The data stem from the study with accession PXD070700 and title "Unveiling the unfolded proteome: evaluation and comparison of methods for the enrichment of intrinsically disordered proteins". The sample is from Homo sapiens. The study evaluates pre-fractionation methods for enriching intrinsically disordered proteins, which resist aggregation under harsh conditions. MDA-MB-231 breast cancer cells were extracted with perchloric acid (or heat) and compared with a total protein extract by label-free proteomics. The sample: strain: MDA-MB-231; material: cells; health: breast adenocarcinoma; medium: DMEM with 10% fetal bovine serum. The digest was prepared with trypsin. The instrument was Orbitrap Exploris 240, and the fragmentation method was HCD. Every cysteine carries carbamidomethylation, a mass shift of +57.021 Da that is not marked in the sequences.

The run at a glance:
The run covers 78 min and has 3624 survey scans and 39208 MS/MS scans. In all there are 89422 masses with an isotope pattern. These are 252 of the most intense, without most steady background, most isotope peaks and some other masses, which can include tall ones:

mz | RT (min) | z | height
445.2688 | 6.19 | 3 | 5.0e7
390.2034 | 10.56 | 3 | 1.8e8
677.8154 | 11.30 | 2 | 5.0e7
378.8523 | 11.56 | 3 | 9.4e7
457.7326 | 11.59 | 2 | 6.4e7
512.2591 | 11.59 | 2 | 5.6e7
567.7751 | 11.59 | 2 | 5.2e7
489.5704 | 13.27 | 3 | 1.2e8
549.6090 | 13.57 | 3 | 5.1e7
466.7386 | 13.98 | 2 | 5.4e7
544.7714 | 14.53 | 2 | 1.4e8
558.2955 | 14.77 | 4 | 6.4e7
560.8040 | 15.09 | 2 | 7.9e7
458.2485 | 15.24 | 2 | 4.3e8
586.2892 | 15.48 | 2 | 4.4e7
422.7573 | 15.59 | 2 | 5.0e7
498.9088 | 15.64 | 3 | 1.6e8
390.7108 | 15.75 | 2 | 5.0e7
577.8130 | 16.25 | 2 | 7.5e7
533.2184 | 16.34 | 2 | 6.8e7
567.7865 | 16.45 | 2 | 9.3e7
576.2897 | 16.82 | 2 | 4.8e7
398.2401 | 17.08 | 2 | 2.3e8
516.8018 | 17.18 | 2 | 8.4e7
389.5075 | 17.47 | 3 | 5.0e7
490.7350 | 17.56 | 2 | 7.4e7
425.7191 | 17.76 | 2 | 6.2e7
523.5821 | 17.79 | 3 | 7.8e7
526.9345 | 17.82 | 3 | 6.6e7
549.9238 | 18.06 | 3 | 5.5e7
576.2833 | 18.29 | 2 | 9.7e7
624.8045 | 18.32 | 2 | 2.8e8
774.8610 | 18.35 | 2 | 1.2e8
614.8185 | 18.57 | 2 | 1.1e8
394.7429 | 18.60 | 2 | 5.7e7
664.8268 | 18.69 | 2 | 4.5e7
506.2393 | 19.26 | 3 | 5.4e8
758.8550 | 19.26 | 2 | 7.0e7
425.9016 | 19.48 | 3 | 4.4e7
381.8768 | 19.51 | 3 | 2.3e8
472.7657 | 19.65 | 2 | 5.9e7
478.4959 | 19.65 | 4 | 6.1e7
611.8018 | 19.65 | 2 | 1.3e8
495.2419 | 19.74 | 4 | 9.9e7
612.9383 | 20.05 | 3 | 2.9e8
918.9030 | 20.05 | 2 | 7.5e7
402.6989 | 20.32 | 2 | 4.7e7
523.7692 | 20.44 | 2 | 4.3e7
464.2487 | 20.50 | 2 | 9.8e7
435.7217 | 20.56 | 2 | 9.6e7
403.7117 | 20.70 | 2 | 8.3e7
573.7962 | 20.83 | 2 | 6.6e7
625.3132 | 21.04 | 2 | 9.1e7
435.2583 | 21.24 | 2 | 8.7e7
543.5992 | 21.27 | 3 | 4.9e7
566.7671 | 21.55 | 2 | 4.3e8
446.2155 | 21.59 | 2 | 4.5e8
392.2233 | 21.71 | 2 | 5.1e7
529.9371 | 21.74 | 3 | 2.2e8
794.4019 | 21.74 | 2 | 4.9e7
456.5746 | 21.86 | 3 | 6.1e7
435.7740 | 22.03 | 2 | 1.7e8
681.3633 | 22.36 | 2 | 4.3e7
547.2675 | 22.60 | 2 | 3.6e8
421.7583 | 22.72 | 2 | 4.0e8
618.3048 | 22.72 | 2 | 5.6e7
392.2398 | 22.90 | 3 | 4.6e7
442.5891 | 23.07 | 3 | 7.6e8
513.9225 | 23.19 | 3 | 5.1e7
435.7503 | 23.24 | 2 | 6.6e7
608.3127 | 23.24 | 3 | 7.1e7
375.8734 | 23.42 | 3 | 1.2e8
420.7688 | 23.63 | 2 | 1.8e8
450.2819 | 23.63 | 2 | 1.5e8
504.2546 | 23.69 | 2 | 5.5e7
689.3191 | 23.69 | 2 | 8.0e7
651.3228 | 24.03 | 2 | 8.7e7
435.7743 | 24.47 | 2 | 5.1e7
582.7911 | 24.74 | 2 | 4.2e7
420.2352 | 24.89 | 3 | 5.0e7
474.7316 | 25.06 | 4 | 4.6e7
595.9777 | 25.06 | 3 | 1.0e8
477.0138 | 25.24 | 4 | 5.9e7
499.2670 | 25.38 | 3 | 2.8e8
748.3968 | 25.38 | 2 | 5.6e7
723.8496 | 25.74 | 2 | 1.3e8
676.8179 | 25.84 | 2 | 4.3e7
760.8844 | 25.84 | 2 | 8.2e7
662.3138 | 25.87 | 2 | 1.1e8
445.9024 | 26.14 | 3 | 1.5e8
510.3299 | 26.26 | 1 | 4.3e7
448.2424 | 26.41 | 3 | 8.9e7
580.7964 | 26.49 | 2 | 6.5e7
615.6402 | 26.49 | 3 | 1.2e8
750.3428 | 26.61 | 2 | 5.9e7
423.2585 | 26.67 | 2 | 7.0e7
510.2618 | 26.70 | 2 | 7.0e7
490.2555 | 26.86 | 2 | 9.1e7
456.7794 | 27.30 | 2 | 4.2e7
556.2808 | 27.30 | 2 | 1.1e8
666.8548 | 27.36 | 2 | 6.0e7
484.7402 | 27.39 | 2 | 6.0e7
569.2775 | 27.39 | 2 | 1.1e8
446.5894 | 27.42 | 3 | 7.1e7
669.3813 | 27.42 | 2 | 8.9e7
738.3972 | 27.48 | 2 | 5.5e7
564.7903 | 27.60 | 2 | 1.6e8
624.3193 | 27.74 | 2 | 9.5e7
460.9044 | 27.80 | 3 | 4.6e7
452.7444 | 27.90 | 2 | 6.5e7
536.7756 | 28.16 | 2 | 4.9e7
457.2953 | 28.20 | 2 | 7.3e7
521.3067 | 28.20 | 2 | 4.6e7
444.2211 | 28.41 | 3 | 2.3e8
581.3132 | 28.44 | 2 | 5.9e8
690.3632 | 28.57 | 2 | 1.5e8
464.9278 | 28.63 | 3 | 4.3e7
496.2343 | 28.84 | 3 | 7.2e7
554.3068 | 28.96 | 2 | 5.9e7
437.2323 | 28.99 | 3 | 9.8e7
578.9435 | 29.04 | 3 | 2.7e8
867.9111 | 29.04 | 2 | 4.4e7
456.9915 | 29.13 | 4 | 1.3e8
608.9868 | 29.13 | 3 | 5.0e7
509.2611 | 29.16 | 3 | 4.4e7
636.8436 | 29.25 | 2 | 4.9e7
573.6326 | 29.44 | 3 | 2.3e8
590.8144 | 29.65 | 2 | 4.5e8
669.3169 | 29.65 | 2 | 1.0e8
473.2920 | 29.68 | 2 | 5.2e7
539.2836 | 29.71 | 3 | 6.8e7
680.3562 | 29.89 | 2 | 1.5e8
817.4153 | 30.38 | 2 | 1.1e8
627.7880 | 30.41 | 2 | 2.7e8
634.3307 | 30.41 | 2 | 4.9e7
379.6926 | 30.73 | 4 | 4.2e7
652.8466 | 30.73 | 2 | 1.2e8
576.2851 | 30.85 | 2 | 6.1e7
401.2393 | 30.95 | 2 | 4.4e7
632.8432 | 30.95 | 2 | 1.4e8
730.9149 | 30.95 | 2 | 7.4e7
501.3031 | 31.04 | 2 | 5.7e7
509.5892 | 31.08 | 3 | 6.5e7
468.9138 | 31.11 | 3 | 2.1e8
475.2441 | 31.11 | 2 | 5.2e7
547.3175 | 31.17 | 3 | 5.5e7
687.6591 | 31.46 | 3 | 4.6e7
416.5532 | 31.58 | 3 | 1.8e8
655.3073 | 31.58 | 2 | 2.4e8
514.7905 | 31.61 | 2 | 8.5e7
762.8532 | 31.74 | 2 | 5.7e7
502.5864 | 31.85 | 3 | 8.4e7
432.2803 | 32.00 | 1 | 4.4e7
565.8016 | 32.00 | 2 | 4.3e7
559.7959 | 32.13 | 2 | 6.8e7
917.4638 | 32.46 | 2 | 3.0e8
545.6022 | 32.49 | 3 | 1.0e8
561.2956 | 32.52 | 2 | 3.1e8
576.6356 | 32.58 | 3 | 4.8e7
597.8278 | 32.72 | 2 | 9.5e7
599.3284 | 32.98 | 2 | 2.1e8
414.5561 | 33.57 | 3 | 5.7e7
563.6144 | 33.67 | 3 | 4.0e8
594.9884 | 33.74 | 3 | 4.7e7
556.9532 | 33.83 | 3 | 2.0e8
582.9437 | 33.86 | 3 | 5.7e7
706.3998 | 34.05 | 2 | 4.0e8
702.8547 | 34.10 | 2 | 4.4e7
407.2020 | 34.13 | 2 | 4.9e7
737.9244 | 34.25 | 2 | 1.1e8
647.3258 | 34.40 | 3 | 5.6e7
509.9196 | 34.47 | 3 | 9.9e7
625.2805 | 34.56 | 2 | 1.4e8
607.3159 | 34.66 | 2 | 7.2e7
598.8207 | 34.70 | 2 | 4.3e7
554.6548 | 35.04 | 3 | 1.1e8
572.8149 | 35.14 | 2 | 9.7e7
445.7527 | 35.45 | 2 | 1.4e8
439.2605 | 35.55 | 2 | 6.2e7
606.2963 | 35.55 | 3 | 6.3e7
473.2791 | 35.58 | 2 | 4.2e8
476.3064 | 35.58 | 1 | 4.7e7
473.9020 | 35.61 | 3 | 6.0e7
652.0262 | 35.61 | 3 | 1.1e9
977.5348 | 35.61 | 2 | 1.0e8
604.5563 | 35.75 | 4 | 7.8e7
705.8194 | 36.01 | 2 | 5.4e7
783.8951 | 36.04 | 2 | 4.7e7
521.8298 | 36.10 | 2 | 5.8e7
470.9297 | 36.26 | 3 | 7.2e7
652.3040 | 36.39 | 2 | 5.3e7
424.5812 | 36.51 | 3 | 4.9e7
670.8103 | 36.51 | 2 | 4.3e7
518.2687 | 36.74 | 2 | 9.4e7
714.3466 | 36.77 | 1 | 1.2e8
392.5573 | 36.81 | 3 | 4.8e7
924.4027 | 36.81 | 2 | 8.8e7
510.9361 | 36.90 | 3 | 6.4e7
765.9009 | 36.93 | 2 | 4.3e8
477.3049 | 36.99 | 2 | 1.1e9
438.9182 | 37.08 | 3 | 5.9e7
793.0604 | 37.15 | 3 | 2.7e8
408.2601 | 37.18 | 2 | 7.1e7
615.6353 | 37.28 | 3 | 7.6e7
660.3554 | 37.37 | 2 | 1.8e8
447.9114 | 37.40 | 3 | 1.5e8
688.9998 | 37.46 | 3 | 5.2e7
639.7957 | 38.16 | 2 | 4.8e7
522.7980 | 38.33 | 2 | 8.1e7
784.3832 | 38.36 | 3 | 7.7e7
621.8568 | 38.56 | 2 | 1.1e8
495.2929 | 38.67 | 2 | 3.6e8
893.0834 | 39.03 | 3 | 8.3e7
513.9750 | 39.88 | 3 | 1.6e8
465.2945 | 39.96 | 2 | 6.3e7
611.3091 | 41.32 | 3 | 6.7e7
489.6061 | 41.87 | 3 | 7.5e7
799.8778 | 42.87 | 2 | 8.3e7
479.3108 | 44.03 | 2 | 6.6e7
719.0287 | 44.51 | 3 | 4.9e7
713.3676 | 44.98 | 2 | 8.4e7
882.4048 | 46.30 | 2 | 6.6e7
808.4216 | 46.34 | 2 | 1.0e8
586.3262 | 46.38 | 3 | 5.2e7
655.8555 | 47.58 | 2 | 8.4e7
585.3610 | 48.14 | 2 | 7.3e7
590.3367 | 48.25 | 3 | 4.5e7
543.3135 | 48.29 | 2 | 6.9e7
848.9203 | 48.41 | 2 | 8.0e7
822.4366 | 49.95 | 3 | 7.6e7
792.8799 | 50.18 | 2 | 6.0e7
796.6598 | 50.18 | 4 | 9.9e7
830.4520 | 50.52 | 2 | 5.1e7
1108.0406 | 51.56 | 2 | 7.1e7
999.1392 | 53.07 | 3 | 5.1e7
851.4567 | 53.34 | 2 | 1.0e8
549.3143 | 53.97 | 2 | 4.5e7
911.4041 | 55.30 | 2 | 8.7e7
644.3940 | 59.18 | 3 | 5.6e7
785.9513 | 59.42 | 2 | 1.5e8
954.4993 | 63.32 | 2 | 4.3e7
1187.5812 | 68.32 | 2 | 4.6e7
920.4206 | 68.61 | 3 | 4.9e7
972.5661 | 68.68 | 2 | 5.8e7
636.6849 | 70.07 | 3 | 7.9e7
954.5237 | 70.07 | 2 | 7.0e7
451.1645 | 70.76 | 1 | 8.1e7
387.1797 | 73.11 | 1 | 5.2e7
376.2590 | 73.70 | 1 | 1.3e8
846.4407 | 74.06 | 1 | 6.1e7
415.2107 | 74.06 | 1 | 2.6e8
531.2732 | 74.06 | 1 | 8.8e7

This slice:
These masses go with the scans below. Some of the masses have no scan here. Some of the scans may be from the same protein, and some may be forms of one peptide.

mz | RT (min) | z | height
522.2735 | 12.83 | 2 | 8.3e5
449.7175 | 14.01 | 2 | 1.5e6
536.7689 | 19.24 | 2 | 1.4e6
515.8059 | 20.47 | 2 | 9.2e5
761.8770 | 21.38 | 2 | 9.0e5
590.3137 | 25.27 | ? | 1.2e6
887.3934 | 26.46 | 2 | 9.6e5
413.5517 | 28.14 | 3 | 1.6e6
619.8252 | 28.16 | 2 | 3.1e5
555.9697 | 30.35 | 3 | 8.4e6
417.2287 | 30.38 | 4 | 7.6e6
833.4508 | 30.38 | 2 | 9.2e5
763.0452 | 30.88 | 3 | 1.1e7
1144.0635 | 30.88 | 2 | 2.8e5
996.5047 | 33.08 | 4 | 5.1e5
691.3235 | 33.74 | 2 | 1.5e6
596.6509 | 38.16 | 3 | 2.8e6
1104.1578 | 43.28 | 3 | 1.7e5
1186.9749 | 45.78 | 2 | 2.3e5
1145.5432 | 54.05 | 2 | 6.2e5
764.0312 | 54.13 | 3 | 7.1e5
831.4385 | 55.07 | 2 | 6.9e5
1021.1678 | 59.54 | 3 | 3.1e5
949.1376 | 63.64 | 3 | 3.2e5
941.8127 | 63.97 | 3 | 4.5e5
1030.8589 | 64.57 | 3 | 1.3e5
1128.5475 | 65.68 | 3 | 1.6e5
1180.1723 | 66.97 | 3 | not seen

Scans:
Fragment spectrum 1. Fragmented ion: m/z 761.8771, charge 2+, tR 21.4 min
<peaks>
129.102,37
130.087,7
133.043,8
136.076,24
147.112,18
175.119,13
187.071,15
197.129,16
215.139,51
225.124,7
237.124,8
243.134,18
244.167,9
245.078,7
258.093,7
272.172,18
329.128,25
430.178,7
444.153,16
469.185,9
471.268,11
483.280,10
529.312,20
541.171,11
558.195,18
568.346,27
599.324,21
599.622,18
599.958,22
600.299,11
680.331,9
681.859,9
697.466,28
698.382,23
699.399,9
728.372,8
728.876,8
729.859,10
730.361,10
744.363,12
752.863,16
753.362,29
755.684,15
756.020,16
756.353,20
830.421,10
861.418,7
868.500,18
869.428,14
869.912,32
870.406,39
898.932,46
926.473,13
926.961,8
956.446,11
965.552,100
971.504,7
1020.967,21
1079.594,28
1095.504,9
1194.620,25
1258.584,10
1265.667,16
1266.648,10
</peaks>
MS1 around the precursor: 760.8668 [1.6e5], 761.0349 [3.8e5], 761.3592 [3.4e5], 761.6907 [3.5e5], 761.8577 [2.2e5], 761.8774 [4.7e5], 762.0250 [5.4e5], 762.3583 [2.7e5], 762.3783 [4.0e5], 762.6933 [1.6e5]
Peak annotations:
175.119 → y1 +R
272.172 → y2 +P
471.268 → y4 +AQ
599.324 → y5 +Q
868.500 → y8 +GLV
965.552 → y9 +P
483.280 → y9(2+)
1079.594 → y10 +N
1194.620 → y11 +D
1265.667 → y12 +A
681.859 → y13(2+) +P
258.093 → b2 +CP
329.128 → b3 +A
444.153 → b4 +D
558.195 → b5 +N
541.171 → b5-NH3
133.043 → a1
752.863 → precursor-H2O(2+)
753.362 → precursor-NH3(2+)
Putative IDs: {"CPADNPGLVQAQPR": "confident"}

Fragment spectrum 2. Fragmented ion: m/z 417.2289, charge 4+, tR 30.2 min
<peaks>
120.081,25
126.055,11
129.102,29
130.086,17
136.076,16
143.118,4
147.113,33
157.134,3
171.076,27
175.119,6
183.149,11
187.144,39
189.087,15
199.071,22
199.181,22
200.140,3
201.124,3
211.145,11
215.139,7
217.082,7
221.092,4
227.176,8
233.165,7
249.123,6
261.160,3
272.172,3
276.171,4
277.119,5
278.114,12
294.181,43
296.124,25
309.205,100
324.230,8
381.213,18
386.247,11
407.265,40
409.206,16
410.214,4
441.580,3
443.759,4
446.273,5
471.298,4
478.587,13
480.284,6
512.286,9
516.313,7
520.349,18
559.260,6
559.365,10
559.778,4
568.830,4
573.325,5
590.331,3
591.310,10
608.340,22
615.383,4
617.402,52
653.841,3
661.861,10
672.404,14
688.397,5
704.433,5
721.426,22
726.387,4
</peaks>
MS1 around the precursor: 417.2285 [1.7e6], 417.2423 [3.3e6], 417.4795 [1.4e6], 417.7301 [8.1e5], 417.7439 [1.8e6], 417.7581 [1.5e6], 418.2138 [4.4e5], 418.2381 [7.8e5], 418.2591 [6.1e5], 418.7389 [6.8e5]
Peak annotations:
147.113 → y1 +K
386.247 → y7(2+)
443.759 → y8(2+) +D
512.286 → y9(2+) +H
568.830 → y10(2+) +L
661.861 → y12(2+) +GE
441.580 → y12(3+)
726.387 → y13(2+) +E
215.139 → b2 +TL
129.102 → y1-H2O
130.086 → y1-NH3
200.140 → y2-H2O
201.124 → y2-NH3
187.144 → a2
Putative IDs: {"TLEGELHDLRGQVAK": "confident"}

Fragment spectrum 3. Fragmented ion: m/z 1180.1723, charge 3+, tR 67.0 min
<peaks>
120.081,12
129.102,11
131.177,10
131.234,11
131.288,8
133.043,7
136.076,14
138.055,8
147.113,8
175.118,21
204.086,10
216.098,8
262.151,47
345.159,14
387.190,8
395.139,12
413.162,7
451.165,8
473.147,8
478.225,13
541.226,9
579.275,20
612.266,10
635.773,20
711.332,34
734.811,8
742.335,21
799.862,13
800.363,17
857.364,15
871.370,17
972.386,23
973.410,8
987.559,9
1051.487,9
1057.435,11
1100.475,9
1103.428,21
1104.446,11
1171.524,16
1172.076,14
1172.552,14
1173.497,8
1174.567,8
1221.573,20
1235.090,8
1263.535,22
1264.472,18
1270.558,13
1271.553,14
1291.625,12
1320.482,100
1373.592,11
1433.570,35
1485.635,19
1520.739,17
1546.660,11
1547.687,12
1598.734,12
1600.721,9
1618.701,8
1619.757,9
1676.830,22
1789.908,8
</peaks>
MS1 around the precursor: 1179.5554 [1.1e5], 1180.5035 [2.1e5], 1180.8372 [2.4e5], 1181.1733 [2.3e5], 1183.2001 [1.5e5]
Peak annotations:
175.118 → y1 +R
262.151 → y2 +S
478.225 → y4 +TD
579.275 → y5 +T
742.335 → y6 +Y
857.364 → y7 +D
972.386 → y8 +D
1103.428 → y9 +M
1320.482 → y11 +GC
1433.570 → y12 +L
1546.660 → y13 +L
541.226 → b6
612.266 → b7 +A
711.332 → b8 +V
871.370 → b9 +C
1057.435 → b11 +GE
1270.558 → b13 +NV
1485.635 → b15 +SQ
1598.734 → b16 +I
216.098 → SQ internal
345.159 → CAL internal
395.139 → YCA internal
133.043 → imm(C(cam))
136.076 → imm(Y)
1271.553 → b13 iso1
Putative IDs: {"AGAPDEAVCGENVSQIYCALLGCMDDYTTDSR": "confident"}

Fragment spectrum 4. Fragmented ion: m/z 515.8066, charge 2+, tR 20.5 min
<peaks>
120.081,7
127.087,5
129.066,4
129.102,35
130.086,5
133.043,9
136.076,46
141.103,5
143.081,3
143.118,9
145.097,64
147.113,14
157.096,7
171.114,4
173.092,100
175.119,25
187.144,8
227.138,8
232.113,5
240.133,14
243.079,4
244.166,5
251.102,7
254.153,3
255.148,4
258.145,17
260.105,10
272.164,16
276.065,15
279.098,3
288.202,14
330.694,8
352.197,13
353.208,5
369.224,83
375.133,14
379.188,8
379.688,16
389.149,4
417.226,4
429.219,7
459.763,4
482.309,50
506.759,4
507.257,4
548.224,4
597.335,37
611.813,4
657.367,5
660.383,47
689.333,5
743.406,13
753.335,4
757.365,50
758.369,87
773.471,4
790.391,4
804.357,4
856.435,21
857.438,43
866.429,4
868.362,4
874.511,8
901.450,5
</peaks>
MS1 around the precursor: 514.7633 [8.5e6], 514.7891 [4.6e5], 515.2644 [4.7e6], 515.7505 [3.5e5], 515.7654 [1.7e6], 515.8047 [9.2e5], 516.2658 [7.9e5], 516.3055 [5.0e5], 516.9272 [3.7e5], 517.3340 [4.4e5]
Peak annotations:
175.119 → y1 +R
288.202 → y2 +L
660.383 → y5 +SER
330.694 → y5(2+)
773.471 → y6 +L
171.114 → b2 +LG
258.145 → b3 +S
743.406 → b7
240.133 → b3-H2O
143.118 → a2
Putative IDs: {"LGSLSERLR": "leaning", "GVTIPYRPK": "doubtful"}
Further peaks fit a co-eluting peptide: TAVCDIPPR/2 at m/z 514.76, with b2 173.092, b3 272.164, y3 369.224, y4 482.309, y5 597.335, y6 757.365, y7 856.435

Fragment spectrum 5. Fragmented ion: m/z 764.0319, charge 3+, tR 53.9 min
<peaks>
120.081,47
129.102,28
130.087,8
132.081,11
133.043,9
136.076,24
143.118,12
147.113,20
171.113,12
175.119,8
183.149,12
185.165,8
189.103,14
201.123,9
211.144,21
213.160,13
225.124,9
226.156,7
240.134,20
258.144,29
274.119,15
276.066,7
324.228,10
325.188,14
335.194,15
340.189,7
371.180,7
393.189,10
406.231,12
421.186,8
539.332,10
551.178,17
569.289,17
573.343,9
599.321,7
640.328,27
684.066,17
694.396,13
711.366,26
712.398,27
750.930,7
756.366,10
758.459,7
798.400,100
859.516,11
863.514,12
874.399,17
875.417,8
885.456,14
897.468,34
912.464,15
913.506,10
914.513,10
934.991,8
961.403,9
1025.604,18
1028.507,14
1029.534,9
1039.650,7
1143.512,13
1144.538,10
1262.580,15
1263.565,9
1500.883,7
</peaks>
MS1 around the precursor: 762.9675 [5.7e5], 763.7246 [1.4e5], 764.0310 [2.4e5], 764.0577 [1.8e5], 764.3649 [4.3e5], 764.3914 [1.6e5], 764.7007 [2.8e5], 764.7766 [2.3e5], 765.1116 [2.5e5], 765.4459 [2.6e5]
Peak annotations:
147.113 → y1 +K
335.194 → y3 +ST
406.231 → y4 +A
569.289 → y5 +Y
640.328 → y6 +A
711.366 → y7 +A
798.400 → y8 +S
897.468 → y9 +V
1028.507 → y10 +M
171.113 → b2 +VA
258.144 → b3 +S
599.321 → b6 +MPL
712.398 → b7 +I
1262.580 → b12
129.102 → y1-H2O
130.087 → y1-NH3
240.134 → b3-H2O
371.180 → b4-H2O
694.396 → b7-H2O
143.118 → a2
183.149 → PL-CO internal
201.123 → IS internal
211.144 → PL internal
276.066 → CD internal
324.228 → PLI internal
133.043 → imm(C(cam))
136.076 → imm(Y)
Putative IDs: {"VASMPLISSTCDMVSAAYASTK": "confident"}

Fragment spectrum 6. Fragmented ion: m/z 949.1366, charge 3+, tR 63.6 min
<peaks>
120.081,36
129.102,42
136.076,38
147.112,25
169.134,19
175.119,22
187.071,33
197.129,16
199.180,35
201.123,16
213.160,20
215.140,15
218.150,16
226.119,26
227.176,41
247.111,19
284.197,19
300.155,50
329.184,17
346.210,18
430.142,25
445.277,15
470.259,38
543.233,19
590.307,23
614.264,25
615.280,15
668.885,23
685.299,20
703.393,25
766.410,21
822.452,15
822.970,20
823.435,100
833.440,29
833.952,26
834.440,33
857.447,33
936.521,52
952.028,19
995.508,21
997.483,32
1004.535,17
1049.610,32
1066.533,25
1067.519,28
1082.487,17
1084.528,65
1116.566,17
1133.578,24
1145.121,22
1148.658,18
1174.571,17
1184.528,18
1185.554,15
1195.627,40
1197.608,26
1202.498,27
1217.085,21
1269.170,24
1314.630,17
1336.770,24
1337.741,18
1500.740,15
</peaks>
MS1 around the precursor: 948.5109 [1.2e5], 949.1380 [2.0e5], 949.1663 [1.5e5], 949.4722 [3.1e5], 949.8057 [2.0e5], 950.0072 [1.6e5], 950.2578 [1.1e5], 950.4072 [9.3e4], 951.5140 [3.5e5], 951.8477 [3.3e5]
Peak annotations:
147.112 → y1 +K
218.150 → y2 +A
346.210 → y3 +Q
445.277 → y4 +V
766.410 → y7 +SYA
823.435 → y8 +G
936.521 → y9 +L
1049.610 → y10 +L
1148.658 → y11 +V
833.440 → y16(2+)
1217.085 → y22(2+)
187.071 → b2 +EG
300.155 → b3 +I
129.102 → y1-H2O
201.123 → y2-NH3
329.184 → y3-NH3
284.197 → GIL internal
136.076 → imm(Y)
Putative IDs: {"EGILSDEIYCPPETAVLLGSYAVQAK with a sodium ion in place of a proton (+21.982 Da) (unlocalised)": "fairly confident"}

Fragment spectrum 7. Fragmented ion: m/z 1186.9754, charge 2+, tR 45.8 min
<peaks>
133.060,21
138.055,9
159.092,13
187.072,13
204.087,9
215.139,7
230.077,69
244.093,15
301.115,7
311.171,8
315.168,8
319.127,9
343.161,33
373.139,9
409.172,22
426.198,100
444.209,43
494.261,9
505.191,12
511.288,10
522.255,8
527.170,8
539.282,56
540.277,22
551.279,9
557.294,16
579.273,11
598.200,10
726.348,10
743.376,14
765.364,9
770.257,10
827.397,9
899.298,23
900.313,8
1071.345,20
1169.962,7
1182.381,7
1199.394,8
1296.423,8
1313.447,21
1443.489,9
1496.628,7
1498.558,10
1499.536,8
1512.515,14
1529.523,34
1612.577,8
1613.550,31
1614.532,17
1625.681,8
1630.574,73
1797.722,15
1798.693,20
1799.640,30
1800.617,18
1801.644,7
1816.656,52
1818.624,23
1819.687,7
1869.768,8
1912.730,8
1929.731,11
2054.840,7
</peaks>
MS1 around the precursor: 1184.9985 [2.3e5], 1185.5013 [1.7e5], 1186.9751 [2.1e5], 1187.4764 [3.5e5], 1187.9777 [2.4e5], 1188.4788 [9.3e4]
Peak annotations:
133.060 → y1 +N
319.127 → y3 +GE
505.191 → y5 +GE
770.257 → y8 +GD(+21.98)A
899.298 → y9 +E
1071.345 → y11 +GD
1199.394 → y12 +Q
1313.447 → y13 +N
1529.523 → y15 +SE
1630.574 → y16 +T
1816.656 → y17 +W
1929.731 → y18 +L
230.077 → b2 +DN
343.161 → b3 +L
444.209 → b4 +T
557.294 → b5 +L
743.376 → b6 +W
1797.722 → b16
2054.840 → b19 +AGE
244.093 → y2-H2O
301.115 → y3-H2O
1182.381 → y12-NH3
1296.423 → y13-NH3
1512.515 → y15-NH3
1612.577 → y16-H2O
1613.550 → y16-NH3
1799.640 → y17-NH3
1912.730 → y18-NH3
426.198 → b4-H2O
539.282 → b5-H2O
726.348 → b6-NH3
827.397 → b7-NH3
315.168 → a3
187.072 → EG internal
215.139 → LT internal
159.092 → imm(W)
Putative IDs: {"DNLTLWTSENQGDEGDAGEGEN plus a sodium ion in place of a proton (+21.982 Da), site not determined": "fairly confident"}

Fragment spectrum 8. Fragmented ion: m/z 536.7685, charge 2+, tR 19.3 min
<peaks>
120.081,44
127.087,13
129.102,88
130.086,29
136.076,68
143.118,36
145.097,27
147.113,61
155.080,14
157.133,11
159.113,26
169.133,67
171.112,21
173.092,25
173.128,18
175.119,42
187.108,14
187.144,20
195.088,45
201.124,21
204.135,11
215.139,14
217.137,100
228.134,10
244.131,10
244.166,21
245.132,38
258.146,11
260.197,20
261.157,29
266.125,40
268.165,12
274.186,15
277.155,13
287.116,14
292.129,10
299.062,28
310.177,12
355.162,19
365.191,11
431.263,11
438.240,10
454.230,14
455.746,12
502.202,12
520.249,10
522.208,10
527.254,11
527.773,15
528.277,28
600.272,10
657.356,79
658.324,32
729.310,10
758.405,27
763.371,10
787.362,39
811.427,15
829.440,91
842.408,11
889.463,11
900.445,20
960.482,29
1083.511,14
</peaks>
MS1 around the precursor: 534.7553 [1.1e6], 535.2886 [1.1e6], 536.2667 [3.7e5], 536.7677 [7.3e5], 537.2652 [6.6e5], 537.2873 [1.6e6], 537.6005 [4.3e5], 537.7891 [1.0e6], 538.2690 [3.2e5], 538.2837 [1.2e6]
Peak annotations:
147.113 → y1 +K
658.324 → y5
787.362 → y6 +E
900.445 → y7 +I
173.092 → b2 +AT
129.102 → y1-H2O
130.086 → y1-NH3
258.146 → y2-NH3
155.080 → b2-H2O
268.165 → b3-H2O
454.230 → b5-H2O
145.097 → a2
136.076 → imm(Y)
Putative IDs: {"ATIEGYYQK": "confident"}
Further peaks fit a co-eluting peptide: IMATPEQVGK/2 at m/z 537.29, with y2 204.135, b2 245.132, y4 431.263, y6 657.356, y7 758.405, y8 829.440, y9 960.482

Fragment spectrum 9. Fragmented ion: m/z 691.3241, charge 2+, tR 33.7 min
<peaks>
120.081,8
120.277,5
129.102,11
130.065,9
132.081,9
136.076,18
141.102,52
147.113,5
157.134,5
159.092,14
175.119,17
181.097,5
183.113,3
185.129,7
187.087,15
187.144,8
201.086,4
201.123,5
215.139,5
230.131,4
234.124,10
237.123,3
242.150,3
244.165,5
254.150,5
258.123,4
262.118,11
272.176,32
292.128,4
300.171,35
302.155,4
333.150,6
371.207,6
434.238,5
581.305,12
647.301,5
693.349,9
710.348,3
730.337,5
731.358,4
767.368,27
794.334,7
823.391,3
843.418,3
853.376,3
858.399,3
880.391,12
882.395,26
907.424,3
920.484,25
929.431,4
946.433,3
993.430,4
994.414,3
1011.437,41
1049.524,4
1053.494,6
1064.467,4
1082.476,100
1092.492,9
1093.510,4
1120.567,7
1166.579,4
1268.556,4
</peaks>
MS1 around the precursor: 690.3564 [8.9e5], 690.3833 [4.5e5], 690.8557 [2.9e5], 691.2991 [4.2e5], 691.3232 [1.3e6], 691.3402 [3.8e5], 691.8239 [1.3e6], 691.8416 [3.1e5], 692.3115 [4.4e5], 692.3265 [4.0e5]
Peak annotations:
175.119 → y1 +R
434.238 → y4 +TSA
581.305 → y5 +F
710.348 → y6 +E
767.368 → y7 +G
882.395 → y8 +D
1011.437 → y9 +E
1082.476 → y10 +A
1268.556 → y11 +W
300.171 → b2 +LW
371.207 → b3 +A
993.430 → y9-H2O
994.414 → y9-NH3
1064.467 → y10-H2O
272.176 → a2
201.086 → AE internal
230.131 → WA-CO internal
258.123 → WA internal
120.081 → imm(F)
159.092 → imm(W)
Putative IDs: {"LWAEDGEFTSAR": "confident"}

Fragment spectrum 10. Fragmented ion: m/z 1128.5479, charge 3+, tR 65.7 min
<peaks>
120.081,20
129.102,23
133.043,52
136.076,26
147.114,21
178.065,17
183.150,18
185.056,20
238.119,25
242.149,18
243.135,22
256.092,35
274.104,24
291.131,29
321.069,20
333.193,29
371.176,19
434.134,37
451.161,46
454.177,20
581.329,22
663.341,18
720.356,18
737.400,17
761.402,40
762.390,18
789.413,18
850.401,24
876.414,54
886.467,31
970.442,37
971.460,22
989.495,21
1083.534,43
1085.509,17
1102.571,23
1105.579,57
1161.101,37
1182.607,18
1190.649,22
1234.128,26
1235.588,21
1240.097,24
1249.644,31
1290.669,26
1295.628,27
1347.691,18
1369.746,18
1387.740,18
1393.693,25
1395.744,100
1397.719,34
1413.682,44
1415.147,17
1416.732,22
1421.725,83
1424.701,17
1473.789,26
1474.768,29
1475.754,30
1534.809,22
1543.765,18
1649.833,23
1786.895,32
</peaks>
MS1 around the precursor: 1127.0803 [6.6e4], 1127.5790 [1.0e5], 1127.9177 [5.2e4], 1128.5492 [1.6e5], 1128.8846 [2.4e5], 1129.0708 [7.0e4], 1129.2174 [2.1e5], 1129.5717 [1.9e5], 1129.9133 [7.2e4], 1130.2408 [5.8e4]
Peak annotations:
147.114 → y1 +K
333.193 → y2 +W
720.356 → y5 +CQV
970.442 → y7 +SY
1083.534 → y8 +L
1182.607 → y9 +V
1421.725 → y12 +PAA
1534.809 → y13 +L
1649.833 → y14 +D
1786.895 → y15 +H
1105.579 → y19(2+)
1234.128 → y21(2+) +EQ
1290.669 → y22(2+) +L
1395.744 → y24(2+) +PL
1475.754 → y25(2+) +C
274.104 → b3 +DSA
434.134 → b4 +C
129.102 → y1-H2O
1161.101 → y20-NH3(2+)
185.056 → b2-H2O
256.092 → b3-H2O
242.149 → AAV internal
243.135 → LE internal
321.069 → CC internal
371.176 → CPL internal
581.329 → PLLEQ internal
133.043 → imm(C(cam))
136.076 → imm(Y)
Putative IDs: {"DSACCPLLEQPNIVHDLPAAVLSYCQVWK": "confident"}

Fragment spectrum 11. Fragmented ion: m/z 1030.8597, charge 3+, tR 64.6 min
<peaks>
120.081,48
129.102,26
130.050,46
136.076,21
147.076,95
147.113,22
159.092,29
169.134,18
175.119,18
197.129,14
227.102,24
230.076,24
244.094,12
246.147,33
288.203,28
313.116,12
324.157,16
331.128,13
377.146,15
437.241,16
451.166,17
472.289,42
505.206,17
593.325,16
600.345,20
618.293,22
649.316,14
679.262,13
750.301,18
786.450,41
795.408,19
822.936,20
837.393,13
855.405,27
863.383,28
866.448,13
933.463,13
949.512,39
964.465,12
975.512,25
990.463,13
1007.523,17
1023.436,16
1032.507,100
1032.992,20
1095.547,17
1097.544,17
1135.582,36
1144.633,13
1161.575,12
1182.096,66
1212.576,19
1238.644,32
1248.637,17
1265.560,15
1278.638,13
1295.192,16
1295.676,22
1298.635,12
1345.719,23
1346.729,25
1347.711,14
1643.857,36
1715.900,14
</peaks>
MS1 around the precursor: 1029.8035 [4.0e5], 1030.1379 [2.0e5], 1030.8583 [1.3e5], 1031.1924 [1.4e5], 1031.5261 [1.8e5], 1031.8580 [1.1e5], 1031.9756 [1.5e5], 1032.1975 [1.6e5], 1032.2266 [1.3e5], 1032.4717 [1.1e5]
Peak annotations:
175.119 → y1 +R
472.289 → y4 +PIS
600.345 → y5 +Q
786.450 → y7 +SV
949.512 → y8 +Y
1135.582 → y9 +W
1345.719 → y11 +PI
1643.857 → y14 +PNS
230.076 → b2 +ND
331.128 → b3 +T
855.405 → b7
313.116 → b3-H2O
837.393 → b7-H2O
324.157 → PEP internal
120.081 → imm(F)
136.076 → imm(Y)
159.092 → imm(W)
1346.729 → y11 iso1
Putative IDs: {"NDTFYLTPEPVVAPNSPIWYSVQPISR": "fairly confident"}

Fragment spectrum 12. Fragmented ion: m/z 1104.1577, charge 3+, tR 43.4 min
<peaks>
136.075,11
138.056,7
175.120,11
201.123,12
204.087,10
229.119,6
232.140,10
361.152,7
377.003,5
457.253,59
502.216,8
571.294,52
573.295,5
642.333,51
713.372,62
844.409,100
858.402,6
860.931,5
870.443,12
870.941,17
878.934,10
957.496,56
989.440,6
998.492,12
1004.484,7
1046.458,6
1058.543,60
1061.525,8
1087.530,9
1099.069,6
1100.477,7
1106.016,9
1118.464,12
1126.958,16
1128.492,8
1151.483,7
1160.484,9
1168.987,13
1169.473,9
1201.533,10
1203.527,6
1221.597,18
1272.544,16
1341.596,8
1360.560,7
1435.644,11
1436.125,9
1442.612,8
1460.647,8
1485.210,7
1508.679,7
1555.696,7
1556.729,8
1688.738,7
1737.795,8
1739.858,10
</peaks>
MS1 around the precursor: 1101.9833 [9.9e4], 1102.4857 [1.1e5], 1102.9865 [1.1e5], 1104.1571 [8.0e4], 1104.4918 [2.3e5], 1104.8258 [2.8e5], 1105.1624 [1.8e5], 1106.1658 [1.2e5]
Peak annotations:
175.120 → y1 +R
232.140 → y2 +G
457.253 → y4 +PQ
571.294 → y5 +N
642.333 → y6 +A
713.372 → y7 +A
844.409 → y8 +M
957.496 → y9 +I
1058.543 → y10 +T
1221.597 → y11 +Y
1106.016 → y21(2+)
229.119 → b2 +DL
502.216 → b5 +DGT
1100.477 → b10
1201.533 → b11 +T
1272.544 → b12 +A
1460.647 → b14 +ST
1688.738 → b16 +LD
1126.958 → b21(2+)
1046.458 → y20-H2O(2+)
1341.596 → b13-H2O
1442.612 → b14-H2O
1555.696 → b15-H2O
1118.464 → b21-NH3(2+)
1168.987 → b22-NH3(2+)
201.123 → a2
136.075 → imm(Y)
Putative IDs: {"DLDGTCSLHTTASTLDDDGNYTIMAANPQGR": "confident"}

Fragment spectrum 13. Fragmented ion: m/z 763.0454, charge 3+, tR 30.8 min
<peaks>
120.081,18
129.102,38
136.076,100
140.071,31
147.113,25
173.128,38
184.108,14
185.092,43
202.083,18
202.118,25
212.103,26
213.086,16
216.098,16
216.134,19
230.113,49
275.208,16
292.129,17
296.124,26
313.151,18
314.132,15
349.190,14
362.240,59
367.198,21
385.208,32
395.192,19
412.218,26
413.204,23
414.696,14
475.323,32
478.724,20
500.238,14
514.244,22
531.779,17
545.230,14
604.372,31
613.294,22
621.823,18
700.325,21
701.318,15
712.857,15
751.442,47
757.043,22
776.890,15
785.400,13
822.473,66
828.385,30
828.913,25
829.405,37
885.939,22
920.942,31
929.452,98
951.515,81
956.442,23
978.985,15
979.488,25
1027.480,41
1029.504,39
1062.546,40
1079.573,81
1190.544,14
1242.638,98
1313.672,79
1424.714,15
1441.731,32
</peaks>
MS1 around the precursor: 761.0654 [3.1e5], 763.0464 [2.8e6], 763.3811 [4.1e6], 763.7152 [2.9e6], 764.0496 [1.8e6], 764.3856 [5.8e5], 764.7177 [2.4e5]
Peak annotations:
147.113 → y1 +K
275.208 → y2 +K
362.240 → y3 +S
475.323 → y4 +I
604.372 → y5 +E
751.442 → y6 +F
822.473 → y7 +A
951.515 → y8 +E
1079.573 → y9 +Q
1242.638 → y10 +Y
621.823 → y10(2+)
1313.672 → y11 +A
1441.731 → y12 +Q
785.400 → y13(2+) +Q
828.913 → y14(2+) +S
885.939 → y15(2+) +N
929.452 → y16(2+) +S
978.985 → y17(2+) +V
1029.504 → y18(2+) +T
230.113 → b2 +QT
129.102 → y1-H2O
1062.546 → y9-NH3
531.779 → y9-NH3(2+)
1424.714 → y12-NH3
712.857 → y12-NH3(2+)
776.890 → y13-NH3(2+)
920.942 → y16-NH3(2+)
212.103 → b2-H2O
213.086 → b2-NH3
313.151 → b3-H2O
314.132 → b3-NH3
412.218 → b4-H2O
413.204 → b4-NH3
500.238 → b5-NH3
613.294 → b6-H2O
700.325 → b7-H2O
828.385 → b8-H2O
956.442 → b9-H2O
1027.480 → b10-H2O
1190.544 → b11-H2O
202.118 → a2
757.043 → precursor-H2O(3+)
202.083 → SN internal
216.098 → SQ internal
216.134 → SK internal
292.129 → YQ internal
120.081 → imm(F)
136.076 → imm(Y)
979.488 → y17(2+) iso1
Putative IDs: {"QTTVSNSQQAYQEAFEISKK": "confident"}

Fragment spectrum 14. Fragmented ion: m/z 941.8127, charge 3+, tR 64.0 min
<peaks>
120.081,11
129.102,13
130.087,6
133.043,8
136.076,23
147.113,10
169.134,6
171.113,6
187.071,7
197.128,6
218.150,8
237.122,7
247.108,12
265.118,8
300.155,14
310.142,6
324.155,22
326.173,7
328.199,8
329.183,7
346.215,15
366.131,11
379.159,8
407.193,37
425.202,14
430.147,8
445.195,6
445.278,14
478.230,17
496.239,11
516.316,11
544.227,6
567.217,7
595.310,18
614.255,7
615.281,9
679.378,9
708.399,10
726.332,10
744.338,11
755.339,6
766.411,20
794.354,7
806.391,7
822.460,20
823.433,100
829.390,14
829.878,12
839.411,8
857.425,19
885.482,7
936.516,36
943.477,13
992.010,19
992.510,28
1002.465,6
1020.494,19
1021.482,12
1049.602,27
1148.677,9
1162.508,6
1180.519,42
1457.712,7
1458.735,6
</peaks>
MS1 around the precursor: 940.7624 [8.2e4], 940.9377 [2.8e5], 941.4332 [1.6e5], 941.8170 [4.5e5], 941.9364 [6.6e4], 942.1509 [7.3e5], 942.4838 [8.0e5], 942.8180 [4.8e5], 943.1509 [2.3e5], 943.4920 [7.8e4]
Against scan 6, the neutral mass is about 21.97 Da lighter. Shared peaks include scan 6's y2, y3, y4, y7, y8, y9, y10 and y11. Shifted by that mass, divided by the ion's charge: scan 6's y16(2+) to 822.460.
Peak annotations:
147.113 → y1 +K
218.150 → y2 +A
346.215 → y3 +Q
445.278 → y4 +V
516.316 → y5 +A
679.378 → y6 +Y
766.411 → y7 +S
823.433 → y8 +G
936.516 → y9 +L
1049.602 → y10 +L
1148.677 → y11 +V
822.460 → y16(2+)
187.071 → b2 +EG
300.155 → b3 +I
744.338 → b7
857.425 → b8 +I
1020.494 → b9 +Y
1180.519 → b10 +C
129.102 → y1-H2O
130.087 → y1-NH3
328.199 → y3-H2O
329.183 → y3-NH3
726.332 → b7-H2O
839.411 → b8-H2O
1002.465 → b9-H2O
1162.508 → b10-H2O
171.113 → GI internal
324.155 → PPE internal
425.202 → PPET internal
445.195 → LSDE internal
496.239 → PPETA internal
595.310 → PPETAV internal
133.043 → imm(C(cam))
136.076 → imm(Y)
Putative IDs: {"EGILSDEIYCPPETAVLLGSYAVQAK": "confident"}

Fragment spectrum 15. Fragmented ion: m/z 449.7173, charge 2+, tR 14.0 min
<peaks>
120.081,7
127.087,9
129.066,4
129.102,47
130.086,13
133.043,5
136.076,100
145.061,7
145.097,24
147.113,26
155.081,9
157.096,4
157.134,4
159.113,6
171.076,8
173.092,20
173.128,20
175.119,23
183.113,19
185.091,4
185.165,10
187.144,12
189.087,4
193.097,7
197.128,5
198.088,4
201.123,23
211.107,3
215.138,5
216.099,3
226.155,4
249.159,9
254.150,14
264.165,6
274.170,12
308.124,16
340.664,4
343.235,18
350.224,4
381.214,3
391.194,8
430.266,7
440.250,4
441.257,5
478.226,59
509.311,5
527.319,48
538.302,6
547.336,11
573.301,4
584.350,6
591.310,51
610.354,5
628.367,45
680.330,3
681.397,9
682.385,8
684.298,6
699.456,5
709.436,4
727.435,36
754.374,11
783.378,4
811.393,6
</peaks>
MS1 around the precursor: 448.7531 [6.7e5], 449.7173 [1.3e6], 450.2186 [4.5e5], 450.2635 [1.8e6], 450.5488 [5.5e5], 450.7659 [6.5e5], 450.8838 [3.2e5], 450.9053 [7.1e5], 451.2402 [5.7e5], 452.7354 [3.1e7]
Peak annotations:
175.119 → y1 +R
391.194 → y3 +SE
478.226 → y4 +S
591.310 → y5 +L
754.374 → y6 +Y
811.393 → y7 +G
145.061 → b2 +SG
308.124 → b3 +Y
573.301 → y5-H2O
136.076 → imm(Y)
Putative IDs: {"SGYLSSER": "confident"}

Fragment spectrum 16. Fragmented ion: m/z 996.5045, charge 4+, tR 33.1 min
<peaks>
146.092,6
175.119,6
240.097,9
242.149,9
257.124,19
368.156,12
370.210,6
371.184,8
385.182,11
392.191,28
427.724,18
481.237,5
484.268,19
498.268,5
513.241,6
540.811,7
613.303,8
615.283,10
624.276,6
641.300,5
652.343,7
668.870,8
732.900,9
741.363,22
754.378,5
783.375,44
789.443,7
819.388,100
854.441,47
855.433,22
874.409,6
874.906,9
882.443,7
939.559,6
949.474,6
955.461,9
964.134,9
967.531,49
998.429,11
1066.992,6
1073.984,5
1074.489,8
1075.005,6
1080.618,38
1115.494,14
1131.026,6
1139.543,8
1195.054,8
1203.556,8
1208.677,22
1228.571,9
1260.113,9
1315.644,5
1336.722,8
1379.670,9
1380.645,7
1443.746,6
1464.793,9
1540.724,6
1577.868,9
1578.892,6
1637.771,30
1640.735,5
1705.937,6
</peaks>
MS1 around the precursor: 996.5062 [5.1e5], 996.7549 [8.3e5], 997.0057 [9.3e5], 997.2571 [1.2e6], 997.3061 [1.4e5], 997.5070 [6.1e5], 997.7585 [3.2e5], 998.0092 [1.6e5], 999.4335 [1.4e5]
Peak annotations:
175.119 → y1 +R
615.283 → y5
783.375 → y7 +PA
392.191 → y7(2+)
955.461 → y9 +TA
1115.494 → y10 +C
1228.571 → y11 +L
1540.724 → y14 +PSQ
1637.771 → y15 +P
819.388 → y15(2+)
1139.543 → y20(2+)
1203.556 → y21(2+) +Q
1260.113 → y22(2+) +L
484.268 → b4
613.303 → b5 +E
741.363 → b6 +Q
371.184 → b6(2+)
854.441 → b7 +L
427.724 → b7(2+)
967.531 → b8 +L
1080.618 → b9 +L
540.811 → b9(2+)
1208.677 → b10 +Q
874.409 → y16-H2O(2+)
874.906 → y16-NH3(2+)
1066.992 → y19-NH3(2+)
1131.026 → y20-NH3(2+)
1195.054 → y21-NH3(2+)
1379.670 → y24-NH3(2+)
242.149 → QL internal
257.124 → QQ internal
370.210 → QLQ internal
385.182 → QQQ internal
498.268 → QLQQ internal
513.241 → QQQQ internal
Putative IDs: {"RAQQEQLLLQKQLQQQQQQPPSQLCTAPASSHER": "fairly confident"}

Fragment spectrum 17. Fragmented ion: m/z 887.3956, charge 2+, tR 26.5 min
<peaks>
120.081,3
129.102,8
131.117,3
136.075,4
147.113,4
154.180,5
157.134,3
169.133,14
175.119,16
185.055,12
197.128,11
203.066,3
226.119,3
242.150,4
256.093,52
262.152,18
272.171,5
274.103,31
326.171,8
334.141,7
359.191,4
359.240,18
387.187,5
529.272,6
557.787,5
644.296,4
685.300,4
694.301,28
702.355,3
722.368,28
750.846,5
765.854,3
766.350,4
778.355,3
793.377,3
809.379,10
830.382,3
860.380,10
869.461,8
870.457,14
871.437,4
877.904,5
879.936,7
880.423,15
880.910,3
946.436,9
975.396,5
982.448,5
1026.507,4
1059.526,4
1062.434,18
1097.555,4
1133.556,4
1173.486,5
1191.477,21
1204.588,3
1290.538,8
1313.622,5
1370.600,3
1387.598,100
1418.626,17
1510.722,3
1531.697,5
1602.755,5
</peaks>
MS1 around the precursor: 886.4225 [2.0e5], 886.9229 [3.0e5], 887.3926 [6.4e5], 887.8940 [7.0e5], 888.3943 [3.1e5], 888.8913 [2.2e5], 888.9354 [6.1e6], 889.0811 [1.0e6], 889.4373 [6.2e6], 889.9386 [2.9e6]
Peak annotations:
175.119 → y1 +R
272.171 → y2 +P
529.272 → y5 +EGA
644.296 → y6 +D
860.380 → y8 +TD
975.396 → y9 +D
1062.434 → y10 +S
1191.477 → y11 +E
1290.538 → y12 +V
1387.598 → y13 +P
694.301 → y13(2+)
750.846 → y14(2+) +I
203.066 → b2 +DS
274.103 → b3 +A
387.187 → b4 +I
685.300 → y13-H2O(2+)
185.055 → b2-H2O
256.093 → b3-H2O
359.191 → a4
169.133 → PV-CO internal
197.128 → PV internal
226.119 → GAP internal
326.171 → PVE internal
Putative IDs: {"DSAIPVESDTDDEGAPR": "confident"}

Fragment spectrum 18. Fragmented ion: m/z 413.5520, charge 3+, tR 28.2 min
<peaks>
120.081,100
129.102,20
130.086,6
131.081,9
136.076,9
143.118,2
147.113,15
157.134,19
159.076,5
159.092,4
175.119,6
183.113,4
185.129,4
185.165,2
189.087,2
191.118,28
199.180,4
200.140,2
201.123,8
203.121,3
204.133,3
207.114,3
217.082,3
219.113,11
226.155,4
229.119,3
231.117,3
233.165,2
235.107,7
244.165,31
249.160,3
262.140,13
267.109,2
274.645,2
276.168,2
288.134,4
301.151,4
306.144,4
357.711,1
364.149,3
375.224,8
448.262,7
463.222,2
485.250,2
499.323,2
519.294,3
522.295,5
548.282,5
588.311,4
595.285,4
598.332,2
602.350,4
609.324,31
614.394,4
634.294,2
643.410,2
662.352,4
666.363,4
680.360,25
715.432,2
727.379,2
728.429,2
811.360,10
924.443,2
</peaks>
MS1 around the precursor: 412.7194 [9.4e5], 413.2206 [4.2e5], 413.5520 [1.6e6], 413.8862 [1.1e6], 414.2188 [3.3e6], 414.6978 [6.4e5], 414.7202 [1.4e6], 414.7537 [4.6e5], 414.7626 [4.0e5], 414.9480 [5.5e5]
Peak annotations:
147.113 → y1 +K
244.165 → y2 +P
185.129 → b2 +AL
548.282 → b5 +SEF
129.102 → y1-H2O
130.086 → y1-NH3
226.155 → y2-H2O
157.134 → a2
301.151 → KGD internal
364.149 → SEF internal
120.081 → imm(F)
Putative IDs: {"ALSEFFKGDPK": "fairly confident"}

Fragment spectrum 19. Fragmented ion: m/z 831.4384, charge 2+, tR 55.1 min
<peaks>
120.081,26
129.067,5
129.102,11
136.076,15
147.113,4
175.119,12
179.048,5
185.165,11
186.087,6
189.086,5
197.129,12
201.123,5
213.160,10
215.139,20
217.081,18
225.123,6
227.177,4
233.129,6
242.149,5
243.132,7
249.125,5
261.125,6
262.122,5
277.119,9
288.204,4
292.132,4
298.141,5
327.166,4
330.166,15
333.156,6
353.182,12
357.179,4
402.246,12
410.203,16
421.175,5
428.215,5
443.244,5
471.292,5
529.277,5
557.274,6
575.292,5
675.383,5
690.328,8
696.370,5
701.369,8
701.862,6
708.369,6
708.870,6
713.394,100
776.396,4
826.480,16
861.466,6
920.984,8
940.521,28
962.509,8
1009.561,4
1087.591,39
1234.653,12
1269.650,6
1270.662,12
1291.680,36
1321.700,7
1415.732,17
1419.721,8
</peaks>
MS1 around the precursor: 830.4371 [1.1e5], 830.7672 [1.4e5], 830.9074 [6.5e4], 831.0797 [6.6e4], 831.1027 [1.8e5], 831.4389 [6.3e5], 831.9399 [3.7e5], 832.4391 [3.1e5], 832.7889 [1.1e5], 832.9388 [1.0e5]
Peak annotations:
175.119 → y1 +R
288.204 → y2 +L
402.246 → y3 +N
713.394 → y6 +PVD
826.480 → y7 +I
940.521 → y8 +N
1087.591 → y9 +F
1234.653 → y10 +F
1291.680 → y11 +G
243.132 → b2 +EI
428.215 → b4 +QG
696.370 → y6-NH3
701.369 → y12-H2O(2+)
701.862 → y12-NH3(2+)
225.123 → b2-H2O
353.182 → b3-H2O
410.203 → b4-H2O
557.274 → b5-H2O
215.139 → a2
186.087 → QG internal
197.129 → PV internal
242.149 → IQ internal
333.156 → QGF internal
120.081 → imm(F)
Putative IDs: {"EIQGFFNIPVDNLR": "confident"}

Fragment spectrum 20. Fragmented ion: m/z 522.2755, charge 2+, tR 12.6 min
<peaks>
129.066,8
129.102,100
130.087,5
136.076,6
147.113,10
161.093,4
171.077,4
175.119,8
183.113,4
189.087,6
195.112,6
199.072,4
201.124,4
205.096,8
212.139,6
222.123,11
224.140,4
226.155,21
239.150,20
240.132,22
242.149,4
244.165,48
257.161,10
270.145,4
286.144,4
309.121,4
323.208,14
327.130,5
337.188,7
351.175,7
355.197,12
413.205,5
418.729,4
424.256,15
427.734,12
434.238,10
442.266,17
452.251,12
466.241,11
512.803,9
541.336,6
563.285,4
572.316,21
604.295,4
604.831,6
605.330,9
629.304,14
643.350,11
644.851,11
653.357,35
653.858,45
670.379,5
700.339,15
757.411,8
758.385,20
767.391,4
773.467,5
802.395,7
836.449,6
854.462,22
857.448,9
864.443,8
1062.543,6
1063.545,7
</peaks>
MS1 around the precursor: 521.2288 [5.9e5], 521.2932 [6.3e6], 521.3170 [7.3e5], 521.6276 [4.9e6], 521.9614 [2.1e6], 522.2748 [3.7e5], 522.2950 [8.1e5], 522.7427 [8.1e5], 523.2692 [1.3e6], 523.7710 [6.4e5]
Peak annotations:
147.113 → y1 +K
244.165 → y2 +P
129.066 → b2 +GA
257.161 → b3 +K
129.102 → y1-H2O
130.087 → y1-NH3
226.155 → y2-H2O
270.145 → y6-NH3(2+)
239.150 → b3-H2O
240.132 → b3-NH3
Putative IDs: {"GAKGSSGPTGPK": "fairly confident", "QLTPPEGSSK": "doubtful"}
Further peaks fit a co-eluting peptide: STVDAPTAAGR/2 at m/z 523.27, with y1 175.119, b2 189.087, y6 572.316, y7 643.350, y8 758.385, y9 857.448

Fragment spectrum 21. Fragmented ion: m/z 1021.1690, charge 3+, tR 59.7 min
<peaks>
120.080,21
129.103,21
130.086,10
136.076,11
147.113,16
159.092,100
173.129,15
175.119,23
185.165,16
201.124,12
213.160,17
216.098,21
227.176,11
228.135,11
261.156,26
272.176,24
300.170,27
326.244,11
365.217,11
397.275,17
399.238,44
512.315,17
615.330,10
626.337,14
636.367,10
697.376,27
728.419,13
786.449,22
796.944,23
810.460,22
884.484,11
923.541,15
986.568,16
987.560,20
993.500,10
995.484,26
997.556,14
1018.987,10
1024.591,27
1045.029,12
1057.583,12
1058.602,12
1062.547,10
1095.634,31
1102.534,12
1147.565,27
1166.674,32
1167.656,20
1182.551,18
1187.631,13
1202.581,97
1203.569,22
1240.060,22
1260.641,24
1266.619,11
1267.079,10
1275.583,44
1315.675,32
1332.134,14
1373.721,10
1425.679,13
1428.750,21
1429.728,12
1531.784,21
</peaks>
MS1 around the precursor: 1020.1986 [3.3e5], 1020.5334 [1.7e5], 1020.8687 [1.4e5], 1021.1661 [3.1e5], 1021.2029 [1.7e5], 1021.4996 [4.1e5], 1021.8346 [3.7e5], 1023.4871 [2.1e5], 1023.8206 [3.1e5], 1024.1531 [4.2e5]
Peak annotations:
175.119 → y1 +R
626.337 → y5
697.376 → y6 +A
810.460 → y7 +L
923.541 → y8 +L
1024.591 → y9 +T
1095.634 → y10 +A
1166.674 → y11 +A
995.484 → y19(2+)
1045.029 → y20(2+) +V
1102.534 → y21(2+) +D
1182.551 → y22(2+) +C
1240.060 → y23(2+) +D
1275.583 → y24(2+) +A
1332.134 → y25(2+) +L
213.160 → b2 +VL
399.238 → b3 +W
512.315 → b4 +L
1267.079 → y24-NH3(2+)
185.165 → a2
173.129 → SL-CO internal
201.124 → SL internal
227.176 → LL internal
272.176 → LW-CO internal
300.170 → LW internal
159.092 → imm(W)
Putative IDs: {"VLWLADCDVSDSSCSSLAATLLANHSLR": "fairly confident"}

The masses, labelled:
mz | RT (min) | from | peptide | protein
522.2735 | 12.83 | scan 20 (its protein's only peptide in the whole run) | GAKGSSGPTGPK | COL5A1 (rests on one peptide)
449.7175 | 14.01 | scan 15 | SGYLSSER | EZR
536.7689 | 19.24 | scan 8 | ATIEGYYQK | PGM3
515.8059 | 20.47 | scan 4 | LGSLSERLR (uncertain) | PLIN3, if the peptide is right
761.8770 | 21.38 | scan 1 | CPADNPGLVQAQPR | TNS3
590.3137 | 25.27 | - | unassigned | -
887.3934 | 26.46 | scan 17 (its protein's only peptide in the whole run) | DSAIPVESDTDDEGAPR | NMD3 (rests on one peptide)
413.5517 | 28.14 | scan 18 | ALSEFFKGDPK | FLNB
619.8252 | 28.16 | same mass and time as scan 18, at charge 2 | ALSEFFKGDPK | FLNB
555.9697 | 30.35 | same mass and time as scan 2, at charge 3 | TLEGELHDLRGQVAK | LMNA
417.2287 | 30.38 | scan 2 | TLEGELHDLRGQVAK | LMNA
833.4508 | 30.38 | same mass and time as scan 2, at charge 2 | TLEGELHDLRGQVAK | LMNA
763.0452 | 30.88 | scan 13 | QTTVSNSQQAYQEAFEISKK | YWHAB
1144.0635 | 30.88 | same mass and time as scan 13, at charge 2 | QTTVSNSQQAYQEAFEISKK | YWHAB
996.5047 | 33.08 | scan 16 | RAQQEQLLLQKQLQQQQQQPPSQLCTAPASSHER | PALM2AKAP2
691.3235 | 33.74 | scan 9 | LWAEDGEFTSAR | PALM2AKAP2
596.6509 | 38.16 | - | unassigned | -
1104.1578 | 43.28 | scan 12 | DLDGTCSLHTTASTLDDDGNYTIMAANPQGR | PALLD
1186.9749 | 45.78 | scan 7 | DNLTLWTSENQGDEGDAGEGEN, carrying a sodium ion in place of a proton (+21.982 Da) at an undetermined site | YWHAB
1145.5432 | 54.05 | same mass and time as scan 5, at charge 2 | VASMPLISSTCDMVSAAYASTK | PLIN3
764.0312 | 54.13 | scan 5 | VASMPLISSTCDMVSAAYASTK | PLIN3
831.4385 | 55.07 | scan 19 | EIQGFFNIPVDNLR | PRPSAP2
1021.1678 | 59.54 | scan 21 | VLWLADCDVSDSSCSSLAATLLANHSLR | RNH1
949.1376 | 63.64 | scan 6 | EGILSDEIYCPPETAVLLGSYAVQAK and a sodium ion in place of a proton (+21.982 Da), position not fixed by the fragments | EZR
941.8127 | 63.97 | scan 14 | EGILSDEIYCPPETAVLLGSYAVQAK | EZR
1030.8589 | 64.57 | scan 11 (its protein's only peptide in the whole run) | NDTFYLTPEPVVAPNSPIWYSVQPISR | QRICH1 (rests on one peptide)
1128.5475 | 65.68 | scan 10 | DSACCPLLEQPNIVHDLPAAVLSYCQVWK | PSMG1
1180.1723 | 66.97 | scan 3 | AGAPDEAVCGENVSQIYCALLGCMDDYTTDSR | TBCD

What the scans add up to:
- Scans 6, 14 and 15: 2 peptides of Ezrin (EZR, P15311). These scans cover residues 108-133 and 144-151 of its 586 residues.
- Scans 7 and 13: 2 peptides of 14-3-3 protein beta/alpha (YWHAB, P31946). These scans cover residues 141-160 and 225-246 of its 246 residues.
- Scans 9 and 16: 2 peptides of PALM2-AKAP2 fusion protein (PALM2AKAP2, Q9Y2D5). These scans cover residues 503-536 and 661-672 of its 1103 residues.